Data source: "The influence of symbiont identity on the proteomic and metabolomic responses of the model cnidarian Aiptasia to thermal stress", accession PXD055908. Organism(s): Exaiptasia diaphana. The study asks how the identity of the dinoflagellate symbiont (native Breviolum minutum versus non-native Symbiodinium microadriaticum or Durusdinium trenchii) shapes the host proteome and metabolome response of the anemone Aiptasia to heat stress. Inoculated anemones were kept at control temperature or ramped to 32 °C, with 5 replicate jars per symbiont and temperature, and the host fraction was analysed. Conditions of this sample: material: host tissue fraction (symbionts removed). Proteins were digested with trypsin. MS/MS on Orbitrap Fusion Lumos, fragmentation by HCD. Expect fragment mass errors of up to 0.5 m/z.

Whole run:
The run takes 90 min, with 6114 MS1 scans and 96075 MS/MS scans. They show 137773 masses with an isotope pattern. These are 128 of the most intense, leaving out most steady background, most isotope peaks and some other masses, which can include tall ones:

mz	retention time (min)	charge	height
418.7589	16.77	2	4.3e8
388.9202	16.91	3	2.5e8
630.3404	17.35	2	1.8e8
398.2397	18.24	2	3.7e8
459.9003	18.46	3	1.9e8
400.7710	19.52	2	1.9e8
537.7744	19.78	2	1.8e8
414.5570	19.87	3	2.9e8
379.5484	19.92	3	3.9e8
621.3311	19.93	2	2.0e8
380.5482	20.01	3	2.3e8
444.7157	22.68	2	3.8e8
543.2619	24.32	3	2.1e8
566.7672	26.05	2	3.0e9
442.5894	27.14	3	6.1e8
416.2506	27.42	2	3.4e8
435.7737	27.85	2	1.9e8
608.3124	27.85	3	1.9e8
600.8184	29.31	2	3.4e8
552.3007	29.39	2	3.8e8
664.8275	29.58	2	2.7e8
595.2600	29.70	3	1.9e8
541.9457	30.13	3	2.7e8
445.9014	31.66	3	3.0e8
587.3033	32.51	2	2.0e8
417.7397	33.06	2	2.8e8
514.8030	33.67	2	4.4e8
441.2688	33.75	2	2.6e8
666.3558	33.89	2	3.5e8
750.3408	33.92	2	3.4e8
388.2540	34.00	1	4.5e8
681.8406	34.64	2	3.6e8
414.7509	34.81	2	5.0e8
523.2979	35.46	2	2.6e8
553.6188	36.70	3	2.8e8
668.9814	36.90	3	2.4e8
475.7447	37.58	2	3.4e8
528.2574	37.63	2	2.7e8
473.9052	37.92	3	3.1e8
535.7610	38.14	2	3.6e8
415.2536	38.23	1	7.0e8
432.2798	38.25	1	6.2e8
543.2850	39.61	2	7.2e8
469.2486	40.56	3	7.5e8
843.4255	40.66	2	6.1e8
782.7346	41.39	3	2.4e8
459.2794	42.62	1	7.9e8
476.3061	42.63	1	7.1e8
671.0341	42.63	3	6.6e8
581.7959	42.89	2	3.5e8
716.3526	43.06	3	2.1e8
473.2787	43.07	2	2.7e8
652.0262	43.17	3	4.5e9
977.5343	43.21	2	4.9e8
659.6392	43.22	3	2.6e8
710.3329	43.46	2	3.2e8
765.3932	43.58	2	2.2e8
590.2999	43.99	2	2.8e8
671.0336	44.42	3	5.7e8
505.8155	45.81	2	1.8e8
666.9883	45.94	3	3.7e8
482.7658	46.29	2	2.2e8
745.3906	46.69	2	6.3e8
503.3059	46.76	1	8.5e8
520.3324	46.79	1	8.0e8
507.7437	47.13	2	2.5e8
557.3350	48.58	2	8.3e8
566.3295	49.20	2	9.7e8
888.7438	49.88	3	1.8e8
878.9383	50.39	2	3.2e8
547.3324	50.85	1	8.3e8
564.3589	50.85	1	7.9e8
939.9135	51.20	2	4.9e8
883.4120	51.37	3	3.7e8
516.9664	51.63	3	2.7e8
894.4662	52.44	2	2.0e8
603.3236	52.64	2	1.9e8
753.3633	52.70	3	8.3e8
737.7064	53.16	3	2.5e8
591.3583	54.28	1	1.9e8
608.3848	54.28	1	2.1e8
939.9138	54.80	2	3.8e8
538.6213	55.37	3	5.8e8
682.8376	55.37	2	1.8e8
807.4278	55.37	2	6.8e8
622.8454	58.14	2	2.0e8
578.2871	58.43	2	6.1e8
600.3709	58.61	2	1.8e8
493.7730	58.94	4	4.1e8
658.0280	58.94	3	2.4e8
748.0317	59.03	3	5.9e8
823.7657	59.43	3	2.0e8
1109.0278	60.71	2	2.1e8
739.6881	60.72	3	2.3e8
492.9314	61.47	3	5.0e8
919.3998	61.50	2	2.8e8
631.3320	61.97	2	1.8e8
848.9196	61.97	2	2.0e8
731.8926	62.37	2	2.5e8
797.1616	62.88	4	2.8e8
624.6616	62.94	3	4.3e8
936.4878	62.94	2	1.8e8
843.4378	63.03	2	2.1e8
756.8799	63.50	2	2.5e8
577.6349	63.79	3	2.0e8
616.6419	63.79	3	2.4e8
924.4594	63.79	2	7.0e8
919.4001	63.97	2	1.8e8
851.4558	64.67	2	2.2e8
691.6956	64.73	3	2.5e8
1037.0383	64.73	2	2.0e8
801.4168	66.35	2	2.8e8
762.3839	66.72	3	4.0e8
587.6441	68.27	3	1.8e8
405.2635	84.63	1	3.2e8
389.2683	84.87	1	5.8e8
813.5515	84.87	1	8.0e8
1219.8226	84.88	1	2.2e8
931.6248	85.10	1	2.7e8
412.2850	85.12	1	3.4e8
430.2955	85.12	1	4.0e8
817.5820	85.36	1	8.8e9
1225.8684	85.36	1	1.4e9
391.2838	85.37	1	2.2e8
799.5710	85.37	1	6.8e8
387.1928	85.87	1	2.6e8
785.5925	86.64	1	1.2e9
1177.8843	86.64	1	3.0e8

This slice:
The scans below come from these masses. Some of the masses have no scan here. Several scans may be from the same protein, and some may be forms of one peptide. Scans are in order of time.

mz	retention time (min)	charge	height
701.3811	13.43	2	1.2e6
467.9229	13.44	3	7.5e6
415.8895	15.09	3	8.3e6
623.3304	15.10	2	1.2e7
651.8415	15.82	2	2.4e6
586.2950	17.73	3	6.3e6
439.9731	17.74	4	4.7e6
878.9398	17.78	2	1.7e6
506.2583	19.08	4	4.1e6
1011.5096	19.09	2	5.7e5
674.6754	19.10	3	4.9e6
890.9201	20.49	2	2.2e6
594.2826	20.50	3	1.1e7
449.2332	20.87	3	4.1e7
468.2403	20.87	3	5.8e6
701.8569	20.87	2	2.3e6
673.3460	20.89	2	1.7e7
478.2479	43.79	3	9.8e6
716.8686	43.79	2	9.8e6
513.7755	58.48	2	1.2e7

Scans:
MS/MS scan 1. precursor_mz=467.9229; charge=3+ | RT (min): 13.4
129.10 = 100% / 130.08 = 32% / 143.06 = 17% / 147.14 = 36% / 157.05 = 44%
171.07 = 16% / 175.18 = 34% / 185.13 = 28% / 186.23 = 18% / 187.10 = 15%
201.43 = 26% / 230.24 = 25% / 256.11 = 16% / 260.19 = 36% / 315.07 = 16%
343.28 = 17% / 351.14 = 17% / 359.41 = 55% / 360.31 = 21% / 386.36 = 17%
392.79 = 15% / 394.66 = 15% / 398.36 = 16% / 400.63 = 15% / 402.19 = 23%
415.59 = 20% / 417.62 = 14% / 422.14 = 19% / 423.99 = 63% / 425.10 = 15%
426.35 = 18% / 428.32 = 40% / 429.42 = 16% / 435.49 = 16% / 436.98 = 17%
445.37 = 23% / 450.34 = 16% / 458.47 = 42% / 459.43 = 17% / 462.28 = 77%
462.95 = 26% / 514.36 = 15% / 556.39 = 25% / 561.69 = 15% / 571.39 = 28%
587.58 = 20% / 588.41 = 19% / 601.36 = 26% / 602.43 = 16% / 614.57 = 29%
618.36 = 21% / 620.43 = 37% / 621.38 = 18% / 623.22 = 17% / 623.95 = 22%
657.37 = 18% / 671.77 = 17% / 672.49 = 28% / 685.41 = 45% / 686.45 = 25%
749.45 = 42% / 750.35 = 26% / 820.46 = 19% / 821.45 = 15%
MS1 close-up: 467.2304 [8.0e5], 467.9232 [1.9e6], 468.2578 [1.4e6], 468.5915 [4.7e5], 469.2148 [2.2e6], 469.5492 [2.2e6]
Ion assignments: 175.18 -> y1; 402.19 -> y3; 618.36 -> y5; 359.41 -> y6++; 423.99 -> y7++; 428.32 -> b4; 556.39 -> b5; 685.41 -> b6; 343.28 -> b6++; 392.79 -> b7++; 514.36 -> y4-NH3; 601.36 -> y5-NH3; 129.10 -> a1; 614.57 -> b11++ or y11-H2O++; 462.28 -> precursor-H2O+++; 429.42 -> b4 M+1; 686.45 -> b6 M+1
Peptide call: RASIQEVSEARR
Confidence: secure
Alternatives: nothing close
Protein: Spectrin alpha chain (A0A913XIN2)

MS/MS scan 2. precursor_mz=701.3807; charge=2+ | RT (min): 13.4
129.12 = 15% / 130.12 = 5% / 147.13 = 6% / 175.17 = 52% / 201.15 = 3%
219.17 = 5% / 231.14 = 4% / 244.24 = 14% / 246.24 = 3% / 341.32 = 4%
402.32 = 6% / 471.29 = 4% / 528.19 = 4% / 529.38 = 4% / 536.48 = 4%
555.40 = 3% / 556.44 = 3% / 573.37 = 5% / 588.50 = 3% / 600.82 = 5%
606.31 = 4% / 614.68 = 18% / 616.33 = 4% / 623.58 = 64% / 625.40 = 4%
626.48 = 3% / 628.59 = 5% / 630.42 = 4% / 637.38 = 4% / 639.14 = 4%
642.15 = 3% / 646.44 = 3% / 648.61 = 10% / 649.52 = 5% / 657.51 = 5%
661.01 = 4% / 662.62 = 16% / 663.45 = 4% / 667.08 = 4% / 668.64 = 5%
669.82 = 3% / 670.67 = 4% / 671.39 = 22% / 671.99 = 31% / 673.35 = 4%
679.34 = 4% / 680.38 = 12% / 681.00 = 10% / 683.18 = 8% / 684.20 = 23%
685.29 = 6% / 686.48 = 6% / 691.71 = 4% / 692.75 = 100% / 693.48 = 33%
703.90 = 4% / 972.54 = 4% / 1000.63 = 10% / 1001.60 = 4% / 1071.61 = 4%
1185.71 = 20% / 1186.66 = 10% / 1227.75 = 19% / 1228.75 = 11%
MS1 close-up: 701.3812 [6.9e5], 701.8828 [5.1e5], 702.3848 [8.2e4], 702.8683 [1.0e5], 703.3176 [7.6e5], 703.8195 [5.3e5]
The same neutral mass as scan 1, in a different charge state and at about the same time. Recurring here: that scan's b5, y1 and y3.
Ion assignments: 175.17 -> y1; 402.32 -> y3; 623.58 -> y11++; 556.44 -> b5; 1000.63 -> b9; 1071.61 -> b10; 1227.75 -> b11; 129.12 -> a1; 657.51 -> a6; 972.54 -> a9; 614.68 -> b11++ or y11-H2O++; 692.75 -> precursor-H2O++; 1001.60 -> b9 M+1; 1228.75 -> b11 M+1
Peptide call: RASIQEVSEARR
Confidence: probable
Alternatives: nothing close
Protein: Spectrin alpha chain (A0A913XIN2)

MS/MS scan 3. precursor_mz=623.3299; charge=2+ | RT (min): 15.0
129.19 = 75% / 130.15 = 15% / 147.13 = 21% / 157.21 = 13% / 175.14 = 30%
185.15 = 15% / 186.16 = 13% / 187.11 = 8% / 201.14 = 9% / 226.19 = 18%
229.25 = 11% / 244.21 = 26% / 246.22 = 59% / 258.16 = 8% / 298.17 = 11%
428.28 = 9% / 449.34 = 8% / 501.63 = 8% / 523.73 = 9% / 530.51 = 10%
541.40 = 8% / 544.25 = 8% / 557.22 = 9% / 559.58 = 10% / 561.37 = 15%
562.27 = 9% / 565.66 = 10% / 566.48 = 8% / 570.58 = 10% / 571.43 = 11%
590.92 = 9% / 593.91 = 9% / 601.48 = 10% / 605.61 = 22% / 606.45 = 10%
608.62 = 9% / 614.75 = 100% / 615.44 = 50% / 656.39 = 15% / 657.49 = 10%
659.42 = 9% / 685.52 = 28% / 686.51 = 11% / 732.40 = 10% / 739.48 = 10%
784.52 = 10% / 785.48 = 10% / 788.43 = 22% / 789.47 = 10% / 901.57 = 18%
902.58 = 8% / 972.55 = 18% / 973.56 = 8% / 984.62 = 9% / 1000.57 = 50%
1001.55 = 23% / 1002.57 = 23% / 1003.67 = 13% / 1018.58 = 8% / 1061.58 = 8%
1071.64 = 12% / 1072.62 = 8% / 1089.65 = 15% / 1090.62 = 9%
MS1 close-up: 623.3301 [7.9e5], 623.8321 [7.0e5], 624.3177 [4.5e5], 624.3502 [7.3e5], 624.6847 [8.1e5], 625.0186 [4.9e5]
Compared with scan 2, this peptide measures about 156.10 Da lighter. Recurring here: that scan's b9, b10 and y1. Shifted by that mass: scan 2's y3 to 246.22 (y2 here).
Ion assignments: 175.14 -> y1; 246.22 -> y2; 561.37 -> y5; 1018.58 -> y9; 1089.65 -> y10; 428.28 -> b4; 685.52 -> b6; 784.52 -> b7; 1000.57 -> b9; 1071.64 -> b10; 157.21 -> y1-H2O; 544.25 -> y5-NH3; 298.17 -> b3-NH3; 129.19 -> a1; 972.55 -> a9; 614.75 -> precursor-H2O++; 686.51 -> b6 M+1; 1090.62 -> y10 M+1
Peptide call: RASIQEVSEAR
Confidence: secure
Alternatives: nothing close
Protein: Spectrin alpha chain (A0A913XIN2)

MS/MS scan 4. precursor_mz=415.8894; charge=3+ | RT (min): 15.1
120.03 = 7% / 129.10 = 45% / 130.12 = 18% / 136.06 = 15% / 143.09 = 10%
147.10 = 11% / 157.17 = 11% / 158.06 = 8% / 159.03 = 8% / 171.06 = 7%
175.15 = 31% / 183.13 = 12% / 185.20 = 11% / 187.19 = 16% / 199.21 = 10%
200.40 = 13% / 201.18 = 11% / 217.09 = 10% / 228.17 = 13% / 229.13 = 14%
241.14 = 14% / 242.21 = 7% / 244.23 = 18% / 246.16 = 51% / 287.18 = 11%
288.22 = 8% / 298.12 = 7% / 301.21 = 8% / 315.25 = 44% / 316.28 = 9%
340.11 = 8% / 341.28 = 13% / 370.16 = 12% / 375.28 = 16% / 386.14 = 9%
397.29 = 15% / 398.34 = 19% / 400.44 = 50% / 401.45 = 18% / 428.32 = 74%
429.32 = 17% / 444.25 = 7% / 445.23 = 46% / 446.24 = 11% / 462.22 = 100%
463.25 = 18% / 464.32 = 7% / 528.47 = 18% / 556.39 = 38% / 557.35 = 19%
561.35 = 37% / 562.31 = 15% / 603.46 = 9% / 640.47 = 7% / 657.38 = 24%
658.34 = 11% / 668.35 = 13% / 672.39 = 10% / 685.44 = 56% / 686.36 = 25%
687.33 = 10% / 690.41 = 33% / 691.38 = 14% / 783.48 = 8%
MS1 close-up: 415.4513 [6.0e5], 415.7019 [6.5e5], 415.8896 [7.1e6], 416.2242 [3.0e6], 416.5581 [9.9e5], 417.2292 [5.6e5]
The same neutral mass as scan 3, at another charge and at about the same time. The peaks in common include that scan's b4, b6, y1, y2 and y5.
Ion assignments: 175.15 -> y1; 246.16 -> y2; 375.28 -> y3; 462.22 -> y4; 561.35 -> y5; 690.41 -> y6; 228.17 -> b2; 315.25 -> b3; 428.32 -> b4; 556.39 -> b5; 685.44 -> b6; 157.17 -> y1-H2O; 444.25 -> y4-H2O; 445.23 -> y4-NH3; 298.12 -> b3-NH3; 129.10 -> a1; 287.18 -> a3; 429.32 -> b4 M+1; 446.24 -> y4-NH3 M+1; 463.25 -> y4 M+1; 562.31 -> y5 M+1; 686.36 -> b6 M+1; 691.38 -> y6 M+1
Peptide call: RASIQEVSEAR
Confidence: secure
Alternatives: nothing close
Protein: Spectrin alpha chain (A0A913XIN2)

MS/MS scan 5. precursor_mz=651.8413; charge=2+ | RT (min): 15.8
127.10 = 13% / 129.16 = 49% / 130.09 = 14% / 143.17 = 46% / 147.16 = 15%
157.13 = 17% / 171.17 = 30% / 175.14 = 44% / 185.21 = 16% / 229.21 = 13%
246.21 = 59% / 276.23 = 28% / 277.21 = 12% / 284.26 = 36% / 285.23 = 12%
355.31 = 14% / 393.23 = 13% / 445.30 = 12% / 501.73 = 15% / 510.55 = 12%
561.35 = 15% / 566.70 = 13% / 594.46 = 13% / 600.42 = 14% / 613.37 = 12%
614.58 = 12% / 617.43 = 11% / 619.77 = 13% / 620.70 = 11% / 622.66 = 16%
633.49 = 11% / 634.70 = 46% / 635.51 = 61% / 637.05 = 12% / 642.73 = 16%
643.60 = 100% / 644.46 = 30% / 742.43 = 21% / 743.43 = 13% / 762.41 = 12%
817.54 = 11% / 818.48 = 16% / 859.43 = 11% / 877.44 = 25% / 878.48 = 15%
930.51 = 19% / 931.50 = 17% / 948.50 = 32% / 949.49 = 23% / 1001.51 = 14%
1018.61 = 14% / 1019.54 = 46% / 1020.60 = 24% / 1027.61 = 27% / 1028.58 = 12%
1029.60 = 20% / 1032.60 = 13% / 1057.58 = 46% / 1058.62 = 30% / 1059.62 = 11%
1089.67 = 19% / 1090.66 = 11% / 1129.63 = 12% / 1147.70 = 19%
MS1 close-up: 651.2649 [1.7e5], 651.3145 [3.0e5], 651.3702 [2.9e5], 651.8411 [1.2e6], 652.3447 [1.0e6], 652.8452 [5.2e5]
Relative to scan 4, this peptide measures about 57.02 Da heavier. Recurring here: that scan's y1, y2 and y5. Shifted by that mass: scan 4's b2 to 285.23, b5 to 613.37, b6 to 742.43.
Ion assignments: 175.14 -> y1; 246.21 -> y2; 561.35 -> y5; 818.48 -> y7; 931.50 -> y8; 1018.61 -> y9; 1089.67 -> y10; 285.23 -> b2; 613.37 -> b5; 742.43 -> b6; 1057.58 -> b9; 157.13 -> y1-H2O; 229.21 -> y2-NH3; 445.30 -> y4-NH3; 1001.51 -> y9-NH3; 355.31 -> b3-NH3; 1029.60 -> a9; 743.43 -> b6 M+1; 1058.62 -> b9 M+1; 1090.66 -> y10 M+1
Peptide call: (cam)-RASIQEVSEAR
Confidence: favoured
Alternatives: nothing close
Protein: Spectrin alpha chain (A0A913XIN2), if the peptide is right

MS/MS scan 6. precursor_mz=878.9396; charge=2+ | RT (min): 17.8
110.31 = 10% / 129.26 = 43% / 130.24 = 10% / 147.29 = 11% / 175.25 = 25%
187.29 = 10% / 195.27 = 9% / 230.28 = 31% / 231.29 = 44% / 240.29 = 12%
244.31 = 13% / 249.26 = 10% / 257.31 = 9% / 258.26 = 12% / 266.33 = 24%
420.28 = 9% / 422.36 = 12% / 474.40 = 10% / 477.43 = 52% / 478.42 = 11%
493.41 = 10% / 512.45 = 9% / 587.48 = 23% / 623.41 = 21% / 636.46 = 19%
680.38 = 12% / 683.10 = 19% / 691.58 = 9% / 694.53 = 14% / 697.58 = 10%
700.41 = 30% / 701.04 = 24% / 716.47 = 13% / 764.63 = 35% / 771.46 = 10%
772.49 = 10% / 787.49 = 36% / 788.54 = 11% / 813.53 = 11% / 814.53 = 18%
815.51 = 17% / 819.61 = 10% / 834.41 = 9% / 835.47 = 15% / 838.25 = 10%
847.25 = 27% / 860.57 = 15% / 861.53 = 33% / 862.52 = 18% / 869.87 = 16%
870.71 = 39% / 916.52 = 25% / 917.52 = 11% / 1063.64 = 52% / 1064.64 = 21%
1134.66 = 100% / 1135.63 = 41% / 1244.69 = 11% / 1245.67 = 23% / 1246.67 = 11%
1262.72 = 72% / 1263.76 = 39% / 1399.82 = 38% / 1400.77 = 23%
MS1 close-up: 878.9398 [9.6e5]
Ion assignments: 175.25 -> y1; 474.40 -> y4; 587.48 -> y5; 716.47 -> y6; 787.49 -> y7; 916.52 -> y8; 1063.64 -> y9; 1134.66 -> y10; 1262.72 -> y11; 1399.82 -> y12; 700.41 -> y12++; 764.63 -> y13++; 230.28 -> b2; 623.41 -> b5; 694.53 -> b6; 1244.69 -> y11-H2O; 1245.67 -> y11-NH3; 477.43 -> b4-H2O; 813.53 -> a7; 869.87 -> precursor-H2O++; 110.31 -> Imm-H; 788.54 -> y7 M+1; 917.52 -> y8 M+1; 1064.64 -> y9 M+1; 1135.63 -> y10 M+1; 1246.67 -> y11-NH3 M+1; 1263.76 -> y11 M+1; 1400.77 -> y12 M+1
Peptide call: TQKHQAFEAELNANR
Confidence: secure
Alternatives: nothing close
Protein: Spectrin alpha chain (A0A913XIN2)

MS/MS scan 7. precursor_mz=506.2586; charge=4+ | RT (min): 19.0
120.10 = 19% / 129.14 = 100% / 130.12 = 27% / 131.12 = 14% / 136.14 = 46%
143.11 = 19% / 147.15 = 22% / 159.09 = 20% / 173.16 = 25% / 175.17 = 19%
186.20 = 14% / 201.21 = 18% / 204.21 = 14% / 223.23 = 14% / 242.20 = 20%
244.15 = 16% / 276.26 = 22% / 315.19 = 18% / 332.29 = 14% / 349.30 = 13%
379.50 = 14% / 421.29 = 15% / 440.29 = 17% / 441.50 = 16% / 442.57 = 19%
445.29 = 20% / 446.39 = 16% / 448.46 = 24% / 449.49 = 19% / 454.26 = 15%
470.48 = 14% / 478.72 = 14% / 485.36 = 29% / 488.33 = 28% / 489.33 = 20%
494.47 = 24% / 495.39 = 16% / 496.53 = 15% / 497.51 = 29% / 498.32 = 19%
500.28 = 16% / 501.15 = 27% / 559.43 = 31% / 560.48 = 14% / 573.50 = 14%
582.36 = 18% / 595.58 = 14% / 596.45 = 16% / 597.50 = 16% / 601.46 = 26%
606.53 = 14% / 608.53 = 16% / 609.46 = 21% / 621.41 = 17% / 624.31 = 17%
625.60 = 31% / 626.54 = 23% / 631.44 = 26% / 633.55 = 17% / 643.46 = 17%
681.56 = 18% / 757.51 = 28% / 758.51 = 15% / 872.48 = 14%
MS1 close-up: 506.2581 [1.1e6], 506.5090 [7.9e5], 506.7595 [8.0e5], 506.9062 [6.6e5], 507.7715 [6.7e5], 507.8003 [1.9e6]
Ion assignments: 147.15 -> y1; 204.21 -> y2; 332.29 -> y3; 445.29 -> y4; 559.43 -> y5; 757.51 -> y7; 872.48 -> y8; 582.36 -> y10++; 625.60 -> y11++; 242.20 -> b2; 633.55 -> b11++; 129.14 -> y1-H2O; 186.20 -> y2-H2O; 315.19 -> y3-NH3; 136.14 -> Imm-Y; 560.48 -> y5 M+1; 758.51 -> y7 M+1
Peptide call: LKSAQDESYKDPTNLQGK
Confidence: secure
Alternatives: nothing close
Protein: Spectrin alpha chain (A0A913XIN2)

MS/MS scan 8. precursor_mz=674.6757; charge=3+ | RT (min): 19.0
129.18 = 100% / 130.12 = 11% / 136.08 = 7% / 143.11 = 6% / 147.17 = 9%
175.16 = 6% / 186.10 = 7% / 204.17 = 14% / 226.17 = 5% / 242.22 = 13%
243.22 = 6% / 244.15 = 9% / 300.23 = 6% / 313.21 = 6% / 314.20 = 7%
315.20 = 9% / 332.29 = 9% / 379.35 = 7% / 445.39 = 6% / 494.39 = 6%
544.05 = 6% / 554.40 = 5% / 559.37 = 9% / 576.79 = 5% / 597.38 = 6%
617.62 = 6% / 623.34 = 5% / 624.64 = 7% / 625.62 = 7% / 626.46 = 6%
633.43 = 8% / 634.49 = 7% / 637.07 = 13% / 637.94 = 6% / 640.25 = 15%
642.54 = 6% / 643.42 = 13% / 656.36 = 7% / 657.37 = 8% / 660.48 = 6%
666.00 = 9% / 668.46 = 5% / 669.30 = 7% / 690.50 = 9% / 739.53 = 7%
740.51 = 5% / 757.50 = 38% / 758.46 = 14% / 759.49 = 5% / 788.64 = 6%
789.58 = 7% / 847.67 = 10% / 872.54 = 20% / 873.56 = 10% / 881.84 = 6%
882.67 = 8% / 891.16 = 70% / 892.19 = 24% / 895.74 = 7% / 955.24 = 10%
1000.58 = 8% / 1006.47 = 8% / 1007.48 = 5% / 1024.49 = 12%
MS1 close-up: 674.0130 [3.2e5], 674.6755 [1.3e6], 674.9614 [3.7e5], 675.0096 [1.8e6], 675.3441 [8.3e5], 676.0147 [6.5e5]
The same neutral mass as scan 7, in a different charge state and at about the same time. The peaks in common include that scan's b11++, y1, y2, y3, y4, y5, y7 and y8.
Ion assignments: 147.17 -> y1; 204.17 -> y2; 332.29 -> y3; 445.39 -> y4; 559.37 -> y5; 660.48 -> y6; 757.50 -> y7; 379.35 -> y7++; 872.54 -> y8; 1000.58 -> y9; 690.50 -> y12++; 847.67 -> y15++; 891.16 -> y16++; 955.24 -> y17++; 637.07 -> y17+++; 242.22 -> b2; 643.42 -> b6; 633.43 -> b11++; 789.58 -> b14++; 129.18 -> y1-H2O; 314.20 -> y3-H2O; 315.20 -> y3-NH3; 136.08 -> Imm-Y; 758.46 -> y7 M+1; 873.56 -> y8 M+1
Peptide call: LKSAQDESYKDPTNLQGK
Confidence: secure
Alternatives: nothing close
Protein: Spectrin alpha chain (A0A913XIN2)

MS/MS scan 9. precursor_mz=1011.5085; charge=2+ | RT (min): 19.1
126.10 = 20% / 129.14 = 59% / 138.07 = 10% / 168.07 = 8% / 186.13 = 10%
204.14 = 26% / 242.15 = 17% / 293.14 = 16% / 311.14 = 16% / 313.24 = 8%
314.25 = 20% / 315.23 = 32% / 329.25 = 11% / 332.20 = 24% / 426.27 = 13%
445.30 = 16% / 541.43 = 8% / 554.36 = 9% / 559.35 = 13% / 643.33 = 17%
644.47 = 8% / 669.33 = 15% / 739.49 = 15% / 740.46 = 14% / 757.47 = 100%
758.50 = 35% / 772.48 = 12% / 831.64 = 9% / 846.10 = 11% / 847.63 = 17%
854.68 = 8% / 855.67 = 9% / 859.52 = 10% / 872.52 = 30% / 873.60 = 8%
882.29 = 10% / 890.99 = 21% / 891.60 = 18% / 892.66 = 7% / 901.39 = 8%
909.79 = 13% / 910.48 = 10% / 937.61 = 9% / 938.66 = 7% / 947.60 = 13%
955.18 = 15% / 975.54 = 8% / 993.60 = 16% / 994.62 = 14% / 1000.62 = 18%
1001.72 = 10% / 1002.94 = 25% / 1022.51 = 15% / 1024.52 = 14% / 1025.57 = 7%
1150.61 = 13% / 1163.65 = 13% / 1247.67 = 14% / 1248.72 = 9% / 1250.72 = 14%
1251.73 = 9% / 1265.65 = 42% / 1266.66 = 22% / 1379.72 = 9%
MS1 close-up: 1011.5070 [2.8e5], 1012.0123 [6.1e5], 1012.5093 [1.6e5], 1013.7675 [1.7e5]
The same neutral mass as scan 8, at another charge and at about the same time. Recurring here: that scan's y4, y5, y7, y8, y9, y15++, y16++ and y17++.
Ion assignments: 204.14 -> y2; 332.20 -> y3; 445.30 -> y4; 559.35 -> y5; 757.47 -> y7; 872.52 -> y8; 1000.62 -> y9; 1163.65 -> y10; 1250.72 -> y11; 1379.72 -> y12; 847.63 -> y15++; 890.99 -> y16++; 955.18 -> y17++; 242.15 -> b2; 329.25 -> b3; 643.33 -> b6; 772.48 -> b7; 859.52 -> b8; 1022.51 -> b9; 1150.61 -> b10; 1265.65 -> b11; 846.10 -> b15++; 129.14 -> y1-H2O; 186.13 -> y2-H2O; 314.25 -> y3-H2O; 315.23 -> y3-NH3; 541.43 -> y5-H2O; 311.14 -> b3-H2O; 1247.67 -> b11-H2O; 644.47 -> b6 M+1; 758.50 -> y7 M+1; 873.60 -> y8 M+1; 1001.72 -> y9 M+1; 1248.72 -> b11-H2O M+1; 1251.73 -> y11 M+1; 1266.66 -> b11 M+1
Peptide call: LKSAQDESYKDPTNLQGK
Confidence: secure
Alternatives: nothing close
Protein: Spectrin alpha chain (A0A913XIN2)

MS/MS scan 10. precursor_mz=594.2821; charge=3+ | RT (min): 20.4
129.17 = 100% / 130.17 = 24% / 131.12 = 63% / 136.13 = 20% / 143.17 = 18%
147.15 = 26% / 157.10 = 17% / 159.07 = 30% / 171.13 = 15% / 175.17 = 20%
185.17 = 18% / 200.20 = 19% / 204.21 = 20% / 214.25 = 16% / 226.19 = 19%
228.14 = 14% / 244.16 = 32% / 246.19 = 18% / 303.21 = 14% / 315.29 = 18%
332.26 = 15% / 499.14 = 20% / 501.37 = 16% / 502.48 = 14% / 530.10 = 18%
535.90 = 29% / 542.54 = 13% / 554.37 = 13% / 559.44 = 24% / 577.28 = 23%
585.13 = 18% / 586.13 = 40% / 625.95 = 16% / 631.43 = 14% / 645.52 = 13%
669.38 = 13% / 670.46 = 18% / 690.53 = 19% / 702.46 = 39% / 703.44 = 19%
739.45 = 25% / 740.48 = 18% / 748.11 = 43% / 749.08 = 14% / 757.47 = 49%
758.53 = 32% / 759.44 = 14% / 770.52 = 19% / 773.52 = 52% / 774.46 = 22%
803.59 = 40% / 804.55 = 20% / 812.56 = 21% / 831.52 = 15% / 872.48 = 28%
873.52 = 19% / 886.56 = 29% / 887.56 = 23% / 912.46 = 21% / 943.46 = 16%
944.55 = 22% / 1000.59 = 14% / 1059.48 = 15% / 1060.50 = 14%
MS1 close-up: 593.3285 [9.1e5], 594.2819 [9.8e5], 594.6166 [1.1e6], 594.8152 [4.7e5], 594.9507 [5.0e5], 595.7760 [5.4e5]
Compared with scan 9, this peptide measures about 241.18 Da lighter. Shared peaks include scan 9's y2, y3, y5, y7, y8 and y9.
Ion assignments: 147.15 -> y1; 204.21 -> y2; 332.26 -> y3; 559.44 -> y5; 757.47 -> y7; 872.48 -> y8; 1000.59 -> y9; 625.95 -> y11++; 690.53 -> y12++; 748.11 -> y13++; 159.07 -> b2; 129.17 -> y1-H2O; 131.12 -> a2; 136.13 -> Imm-Y; 873.52 -> y8 M+1
Peptide call: SAQDESYKDPTNLQGK
Confidence: secure
Alternatives: nothing close
Protein: Spectrin alpha chain (A0A913XIN2)

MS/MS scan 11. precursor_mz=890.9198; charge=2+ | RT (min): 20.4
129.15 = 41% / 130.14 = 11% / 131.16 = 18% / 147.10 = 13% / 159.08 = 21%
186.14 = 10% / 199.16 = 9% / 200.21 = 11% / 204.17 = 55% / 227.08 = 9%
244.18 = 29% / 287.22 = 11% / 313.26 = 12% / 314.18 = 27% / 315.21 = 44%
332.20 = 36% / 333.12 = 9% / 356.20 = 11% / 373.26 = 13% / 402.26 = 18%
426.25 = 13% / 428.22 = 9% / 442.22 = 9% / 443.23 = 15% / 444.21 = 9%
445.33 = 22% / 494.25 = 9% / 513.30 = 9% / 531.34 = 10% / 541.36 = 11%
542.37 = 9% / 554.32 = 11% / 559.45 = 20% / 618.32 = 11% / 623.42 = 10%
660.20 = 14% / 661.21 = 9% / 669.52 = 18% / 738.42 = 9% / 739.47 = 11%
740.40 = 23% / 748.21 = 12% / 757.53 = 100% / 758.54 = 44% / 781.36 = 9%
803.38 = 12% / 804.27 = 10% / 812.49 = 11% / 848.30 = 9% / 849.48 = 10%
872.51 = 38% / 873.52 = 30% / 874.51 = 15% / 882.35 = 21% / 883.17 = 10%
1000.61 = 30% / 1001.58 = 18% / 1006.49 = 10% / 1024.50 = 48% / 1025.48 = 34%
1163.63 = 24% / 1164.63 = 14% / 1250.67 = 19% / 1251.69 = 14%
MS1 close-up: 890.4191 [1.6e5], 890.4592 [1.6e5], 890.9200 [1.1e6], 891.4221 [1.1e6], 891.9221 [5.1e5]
The same neutral mass as scan 10, at another charge and at about the same time. Shared peaks include scan 10's y1, y2, y3, y5, y7, y8, y9 and y13++.
Ion assignments: 147.10 -> y1; 204.17 -> y2; 332.20 -> y3; 445.33 -> y4; 559.45 -> y5; 757.53 -> y7; 872.51 -> y8; 1000.61 -> y9; 1163.63 -> y10; 1250.67 -> y11; 748.21 -> y13++; 159.08 -> b2; 287.22 -> b3; 402.26 -> b4; 531.34 -> b5; 618.32 -> b6; 781.36 -> b7; 1024.50 -> b9; 129.15 -> y1-H2O; 186.14 -> y2-H2O; 314.18 -> y3-H2O; 315.21 -> y3-NH3; 541.36 -> y5-H2O; 739.47 -> y7-H2O; 513.30 -> b5-H2O; 1006.49 -> b9-H2O; 131.16 -> a2; 758.54 -> y7 M+1; 1001.58 -> y9 M+1; 1025.48 -> b9 M+1; 1164.63 -> y10 M+1; 1251.69 -> y11 M+1
Peptide call: SAQDESYKDPTNLQGK
Confidence: secure
Alternatives: nothing close
Protein: Spectrin alpha chain (A0A913XIN2)

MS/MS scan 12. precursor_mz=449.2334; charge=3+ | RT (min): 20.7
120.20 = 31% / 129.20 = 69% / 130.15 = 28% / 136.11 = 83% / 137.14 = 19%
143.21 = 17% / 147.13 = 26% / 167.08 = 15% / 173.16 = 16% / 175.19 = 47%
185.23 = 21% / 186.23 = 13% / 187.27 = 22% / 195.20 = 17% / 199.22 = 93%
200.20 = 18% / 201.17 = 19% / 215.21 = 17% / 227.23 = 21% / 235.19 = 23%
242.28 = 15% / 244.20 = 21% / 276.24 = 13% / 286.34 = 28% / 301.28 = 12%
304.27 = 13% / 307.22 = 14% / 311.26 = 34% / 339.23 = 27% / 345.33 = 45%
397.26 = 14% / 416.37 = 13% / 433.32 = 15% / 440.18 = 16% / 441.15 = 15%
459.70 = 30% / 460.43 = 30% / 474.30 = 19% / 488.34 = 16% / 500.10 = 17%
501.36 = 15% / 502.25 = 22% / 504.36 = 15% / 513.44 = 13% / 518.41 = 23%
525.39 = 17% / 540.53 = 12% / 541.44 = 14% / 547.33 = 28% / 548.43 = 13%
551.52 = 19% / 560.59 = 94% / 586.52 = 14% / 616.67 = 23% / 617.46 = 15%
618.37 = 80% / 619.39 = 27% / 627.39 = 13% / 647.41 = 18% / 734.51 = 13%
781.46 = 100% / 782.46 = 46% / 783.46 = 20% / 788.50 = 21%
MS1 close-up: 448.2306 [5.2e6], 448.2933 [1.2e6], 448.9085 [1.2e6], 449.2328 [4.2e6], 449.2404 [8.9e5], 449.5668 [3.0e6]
Ion assignments: 175.19 -> y1; 345.33 -> y3; 547.33 -> y5; 618.37 -> y6; 781.46 -> y7; 459.70 -> y8++; 488.34 -> y9++; 560.59 -> y11++; 227.23 -> b2; 501.36 -> b10++; 586.52 -> b12++; 199.22 -> a2; 136.11 -> Imm-Y; 548.43 -> y5 M+1; 619.39 -> y6 M+1; 782.46 -> y7 M+1
Peptide call: LIGSGHYASDAVR
Confidence: secure
Alternatives: nothing close
Protein: Spectrin alpha chain (A0A913XIN2)

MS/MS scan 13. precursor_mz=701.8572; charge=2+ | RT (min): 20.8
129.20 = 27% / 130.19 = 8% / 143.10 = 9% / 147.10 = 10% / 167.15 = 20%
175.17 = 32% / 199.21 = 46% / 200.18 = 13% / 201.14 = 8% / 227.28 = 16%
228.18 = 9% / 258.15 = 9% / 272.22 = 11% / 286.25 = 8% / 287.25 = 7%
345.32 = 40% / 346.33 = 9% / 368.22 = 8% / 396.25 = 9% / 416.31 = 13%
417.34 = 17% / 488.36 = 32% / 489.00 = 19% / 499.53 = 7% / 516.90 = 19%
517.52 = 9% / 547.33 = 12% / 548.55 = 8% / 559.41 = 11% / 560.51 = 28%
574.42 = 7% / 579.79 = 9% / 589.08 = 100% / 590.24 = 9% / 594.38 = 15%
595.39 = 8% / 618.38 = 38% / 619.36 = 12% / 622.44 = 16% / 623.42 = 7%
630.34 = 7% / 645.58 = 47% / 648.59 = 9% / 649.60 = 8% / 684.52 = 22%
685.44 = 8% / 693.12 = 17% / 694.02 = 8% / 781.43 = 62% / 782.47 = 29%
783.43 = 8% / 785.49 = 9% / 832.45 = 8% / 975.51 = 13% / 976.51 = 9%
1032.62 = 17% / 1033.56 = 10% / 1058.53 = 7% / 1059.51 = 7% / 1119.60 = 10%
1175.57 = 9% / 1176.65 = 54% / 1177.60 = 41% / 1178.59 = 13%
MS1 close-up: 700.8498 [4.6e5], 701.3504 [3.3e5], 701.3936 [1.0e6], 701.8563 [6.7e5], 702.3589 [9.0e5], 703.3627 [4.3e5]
Compared with scan 12, this peptide measures about 57.02 Da heavier. The peaks in common include scan 12's b2, y1, y3, y5, y6 and y7. Shifted by that mass, divided by the ion's charge: that scan's y8++ to 488.36, y9++ to 516.90, y11++ to 589.08.
Ion assignments: 175.17 -> y1; 345.32 -> y3; 547.33 -> y5; 618.38 -> y6; 781.43 -> y7; 975.51 -> y8; 488.36 -> y8++; 1032.62 -> y9; 516.90 -> y9++; 1119.60 -> y10; 560.51 -> y10++; 1176.65 -> y11; 589.08 -> y11++; 645.58 -> y12++; 227.28 -> b2; 622.44 -> b6; 785.49 -> b7; 1058.53 -> b10; 199.21 -> a2; 594.38 -> a6; 693.12 -> precursor-H2O++; 619.36 -> y6 M+1; 623.42 -> b6 M+1; 782.47 -> y7 M+1; 976.51 -> y8 M+1; 1033.56 -> y9 M+1; 1177.60 -> y11 M+1
Peptide call: LIGSGH(cam)YASDAVR
Confidence: probable
Alternatives: nothing close
Protein: Spectrin alpha chain (A0A913XIN2)

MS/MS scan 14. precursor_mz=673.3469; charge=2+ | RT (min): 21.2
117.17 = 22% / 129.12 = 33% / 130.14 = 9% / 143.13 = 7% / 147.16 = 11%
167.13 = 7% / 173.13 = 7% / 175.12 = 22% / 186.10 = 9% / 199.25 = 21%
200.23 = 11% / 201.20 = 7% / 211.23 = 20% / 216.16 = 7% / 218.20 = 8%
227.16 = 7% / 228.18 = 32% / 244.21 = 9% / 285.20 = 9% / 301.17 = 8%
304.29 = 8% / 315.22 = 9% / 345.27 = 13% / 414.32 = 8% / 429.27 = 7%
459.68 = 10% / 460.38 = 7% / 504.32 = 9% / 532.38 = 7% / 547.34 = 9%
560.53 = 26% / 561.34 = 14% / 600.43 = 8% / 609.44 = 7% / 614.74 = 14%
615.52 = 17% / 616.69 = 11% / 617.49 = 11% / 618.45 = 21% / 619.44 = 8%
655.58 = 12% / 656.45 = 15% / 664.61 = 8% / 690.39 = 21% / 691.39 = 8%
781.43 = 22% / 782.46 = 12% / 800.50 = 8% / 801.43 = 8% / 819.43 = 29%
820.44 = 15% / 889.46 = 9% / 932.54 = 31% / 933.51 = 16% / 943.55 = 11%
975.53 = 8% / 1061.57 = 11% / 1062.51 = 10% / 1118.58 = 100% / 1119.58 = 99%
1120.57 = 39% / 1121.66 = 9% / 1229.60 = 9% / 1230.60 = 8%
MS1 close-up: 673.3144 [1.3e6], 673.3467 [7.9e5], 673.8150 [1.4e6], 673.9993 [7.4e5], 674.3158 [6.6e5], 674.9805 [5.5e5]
The same neutral mass as scan 12, in a different charge state and at about the same time. Shared peaks include that scan's b2, y1, y3, y5, y6, y7, y8++ and y11++.
Ion assignments: 175.12 -> y1; 345.27 -> y3; 460.38 -> y4; 547.34 -> y5; 618.45 -> y6; 781.43 -> y7; 459.68 -> y8++; 975.53 -> y9; 1062.51 -> y10; 1119.58 -> y11; 560.53 -> y11++; 227.16 -> b2; 600.43 -> y6-H2O; 199.25 -> a2; 664.61 -> precursor-H2O++; 619.44 -> y6 M+1; 782.46 -> y7 M+1; 1120.57 -> y11 M+1
Peptide call: LIGSGHYASDAVR
Confidence: secure
Alternatives: nothing close
Protein: Spectrin alpha chain (A0A913XIN2)

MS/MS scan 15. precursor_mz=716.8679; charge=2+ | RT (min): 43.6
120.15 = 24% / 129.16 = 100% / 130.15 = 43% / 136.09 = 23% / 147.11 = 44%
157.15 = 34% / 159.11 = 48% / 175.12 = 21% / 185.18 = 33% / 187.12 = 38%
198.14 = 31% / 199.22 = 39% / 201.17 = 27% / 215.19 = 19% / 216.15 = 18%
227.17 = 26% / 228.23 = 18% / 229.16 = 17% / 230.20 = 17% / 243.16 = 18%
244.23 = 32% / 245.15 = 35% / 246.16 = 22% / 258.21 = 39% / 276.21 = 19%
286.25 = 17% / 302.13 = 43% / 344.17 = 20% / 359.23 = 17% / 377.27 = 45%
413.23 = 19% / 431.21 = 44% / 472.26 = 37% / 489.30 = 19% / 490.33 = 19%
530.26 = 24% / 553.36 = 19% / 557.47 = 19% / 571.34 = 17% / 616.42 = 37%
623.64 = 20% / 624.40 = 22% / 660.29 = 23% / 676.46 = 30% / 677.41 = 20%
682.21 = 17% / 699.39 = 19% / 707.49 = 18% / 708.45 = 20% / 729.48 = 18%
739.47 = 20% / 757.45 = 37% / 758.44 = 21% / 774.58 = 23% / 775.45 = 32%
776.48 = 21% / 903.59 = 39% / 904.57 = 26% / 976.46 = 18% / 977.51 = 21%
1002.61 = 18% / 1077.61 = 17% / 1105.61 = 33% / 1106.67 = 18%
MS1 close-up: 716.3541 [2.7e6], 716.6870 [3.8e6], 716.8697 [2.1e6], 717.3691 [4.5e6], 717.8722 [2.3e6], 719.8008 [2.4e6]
Ion assignments: 147.11 -> y1; 276.21 -> y2; 377.27 -> y3; 490.33 -> y4; 676.46 -> y5; 775.45 -> y6; 903.59 -> y7; 1002.61 -> y8; 187.12 -> b2; 302.13 -> b3; 431.21 -> b4; 530.26 -> b5; 757.45 -> b7; 129.16 -> y1-H2O; 258.21 -> y2-H2O; 359.23 -> y3-H2O; 413.23 -> b4-H2O; 739.47 -> b7-H2O; 729.48 -> a7; 904.57 -> y7 M+1
Peptide call: DADEVKVWITEK
Confidence: secure
Alternatives: nothing close
Protein: Spectrin alpha chain (A0A913XIN2)

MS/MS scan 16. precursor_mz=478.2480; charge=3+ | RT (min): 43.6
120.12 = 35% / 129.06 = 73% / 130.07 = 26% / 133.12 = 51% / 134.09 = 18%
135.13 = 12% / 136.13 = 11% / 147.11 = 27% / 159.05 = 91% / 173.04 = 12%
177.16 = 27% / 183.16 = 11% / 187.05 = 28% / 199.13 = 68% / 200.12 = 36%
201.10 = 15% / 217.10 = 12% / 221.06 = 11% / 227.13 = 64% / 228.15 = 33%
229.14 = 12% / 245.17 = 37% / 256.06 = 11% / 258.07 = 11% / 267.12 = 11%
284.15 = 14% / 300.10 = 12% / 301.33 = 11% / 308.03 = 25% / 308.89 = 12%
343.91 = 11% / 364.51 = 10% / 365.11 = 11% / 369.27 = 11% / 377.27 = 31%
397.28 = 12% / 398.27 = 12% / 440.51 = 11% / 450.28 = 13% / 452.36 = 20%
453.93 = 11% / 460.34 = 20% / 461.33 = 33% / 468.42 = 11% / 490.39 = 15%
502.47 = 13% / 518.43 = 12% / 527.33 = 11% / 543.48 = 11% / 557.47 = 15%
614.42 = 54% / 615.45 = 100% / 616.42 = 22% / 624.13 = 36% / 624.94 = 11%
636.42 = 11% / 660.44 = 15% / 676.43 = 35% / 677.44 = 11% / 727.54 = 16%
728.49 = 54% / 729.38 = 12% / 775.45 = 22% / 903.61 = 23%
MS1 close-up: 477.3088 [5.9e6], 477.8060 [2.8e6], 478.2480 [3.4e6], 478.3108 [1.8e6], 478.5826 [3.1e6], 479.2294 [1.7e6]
Same neutral mass as scan 15, in a different charge state and at about the same time. The peaks in common include that scan's b2, y1, y3, y4, y5, y6 and y7.
Ion assignments: 147.11 -> y1; 377.27 -> y3; 490.39 -> y4; 676.43 -> y5; 775.45 -> y6; 903.61 -> y7; 452.36 -> y7++; 624.13 -> y10++; 187.05 -> b2; 129.06 -> y1-H2O; 284.15 -> b3-H2O; 159.05 -> Imm-W; 677.44 -> y5 M+1
Peptide call: DADEVKVWITEK
Confidence: secure
Alternatives: nothing close
Protein: Spectrin alpha chain (A0A913XIN2)

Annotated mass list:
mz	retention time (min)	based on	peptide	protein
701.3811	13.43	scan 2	RASIQEVSEARR	Spectrin alpha chain (A0A913XIN2)
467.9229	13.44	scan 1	RASIQEVSEARR	Spectrin alpha chain (A0A913XIN2)
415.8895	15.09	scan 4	RASIQEVSEAR	Spectrin alpha chain (A0A913XIN2)
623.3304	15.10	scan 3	RASIQEVSEAR	Spectrin alpha chain (A0A913XIN2)
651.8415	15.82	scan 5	(cam)-RASIQEVSEAR (uncertain)	Spectrin alpha chain (A0A913XIN2), if the peptide is right
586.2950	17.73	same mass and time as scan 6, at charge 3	TQKHQAFEAELNANR	Spectrin alpha chain (A0A913XIN2)
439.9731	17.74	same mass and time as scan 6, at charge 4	TQKHQAFEAELNANR	Spectrin alpha chain (A0A913XIN2)
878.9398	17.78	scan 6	TQKHQAFEAELNANR	Spectrin alpha chain (A0A913XIN2)
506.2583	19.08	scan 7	LKSAQDESYKDPTNLQGK	Spectrin alpha chain (A0A913XIN2)
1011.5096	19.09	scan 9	LKSAQDESYKDPTNLQGK	Spectrin alpha chain (A0A913XIN2)
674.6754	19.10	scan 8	LKSAQDESYKDPTNLQGK	Spectrin alpha chain (A0A913XIN2)
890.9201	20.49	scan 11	SAQDESYKDPTNLQGK	Spectrin alpha chain (A0A913XIN2)
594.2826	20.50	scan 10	SAQDESYKDPTNLQGK	Spectrin alpha chain (A0A913XIN2)
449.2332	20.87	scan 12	LIGSGHYASDAVR	Spectrin alpha chain (A0A913XIN2)
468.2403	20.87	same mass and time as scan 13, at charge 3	LIGSGH(cam)YASDAVR	Spectrin alpha chain (A0A913XIN2)
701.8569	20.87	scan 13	LIGSGH(cam)YASDAVR	Spectrin alpha chain (A0A913XIN2)
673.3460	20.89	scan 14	LIGSGHYASDAVR	Spectrin alpha chain (A0A913XIN2)
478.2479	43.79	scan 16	DADEVKVWITEK	Spectrin alpha chain (A0A913XIN2)
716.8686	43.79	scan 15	DADEVKVWITEK	Spectrin alpha chain (A0A913XIN2)
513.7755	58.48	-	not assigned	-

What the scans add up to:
- Scans 1, 2, 3, 4, 6, 7, 8, 9, 10, 11, 12, 13, 14, 15 and 16: 7 peptides of Spectrin alpha chain (A0A913XIN2). These scans cover residues 537-549, 559-570 and 585-629 of its 2413 residues. Scan 5 may belong here too.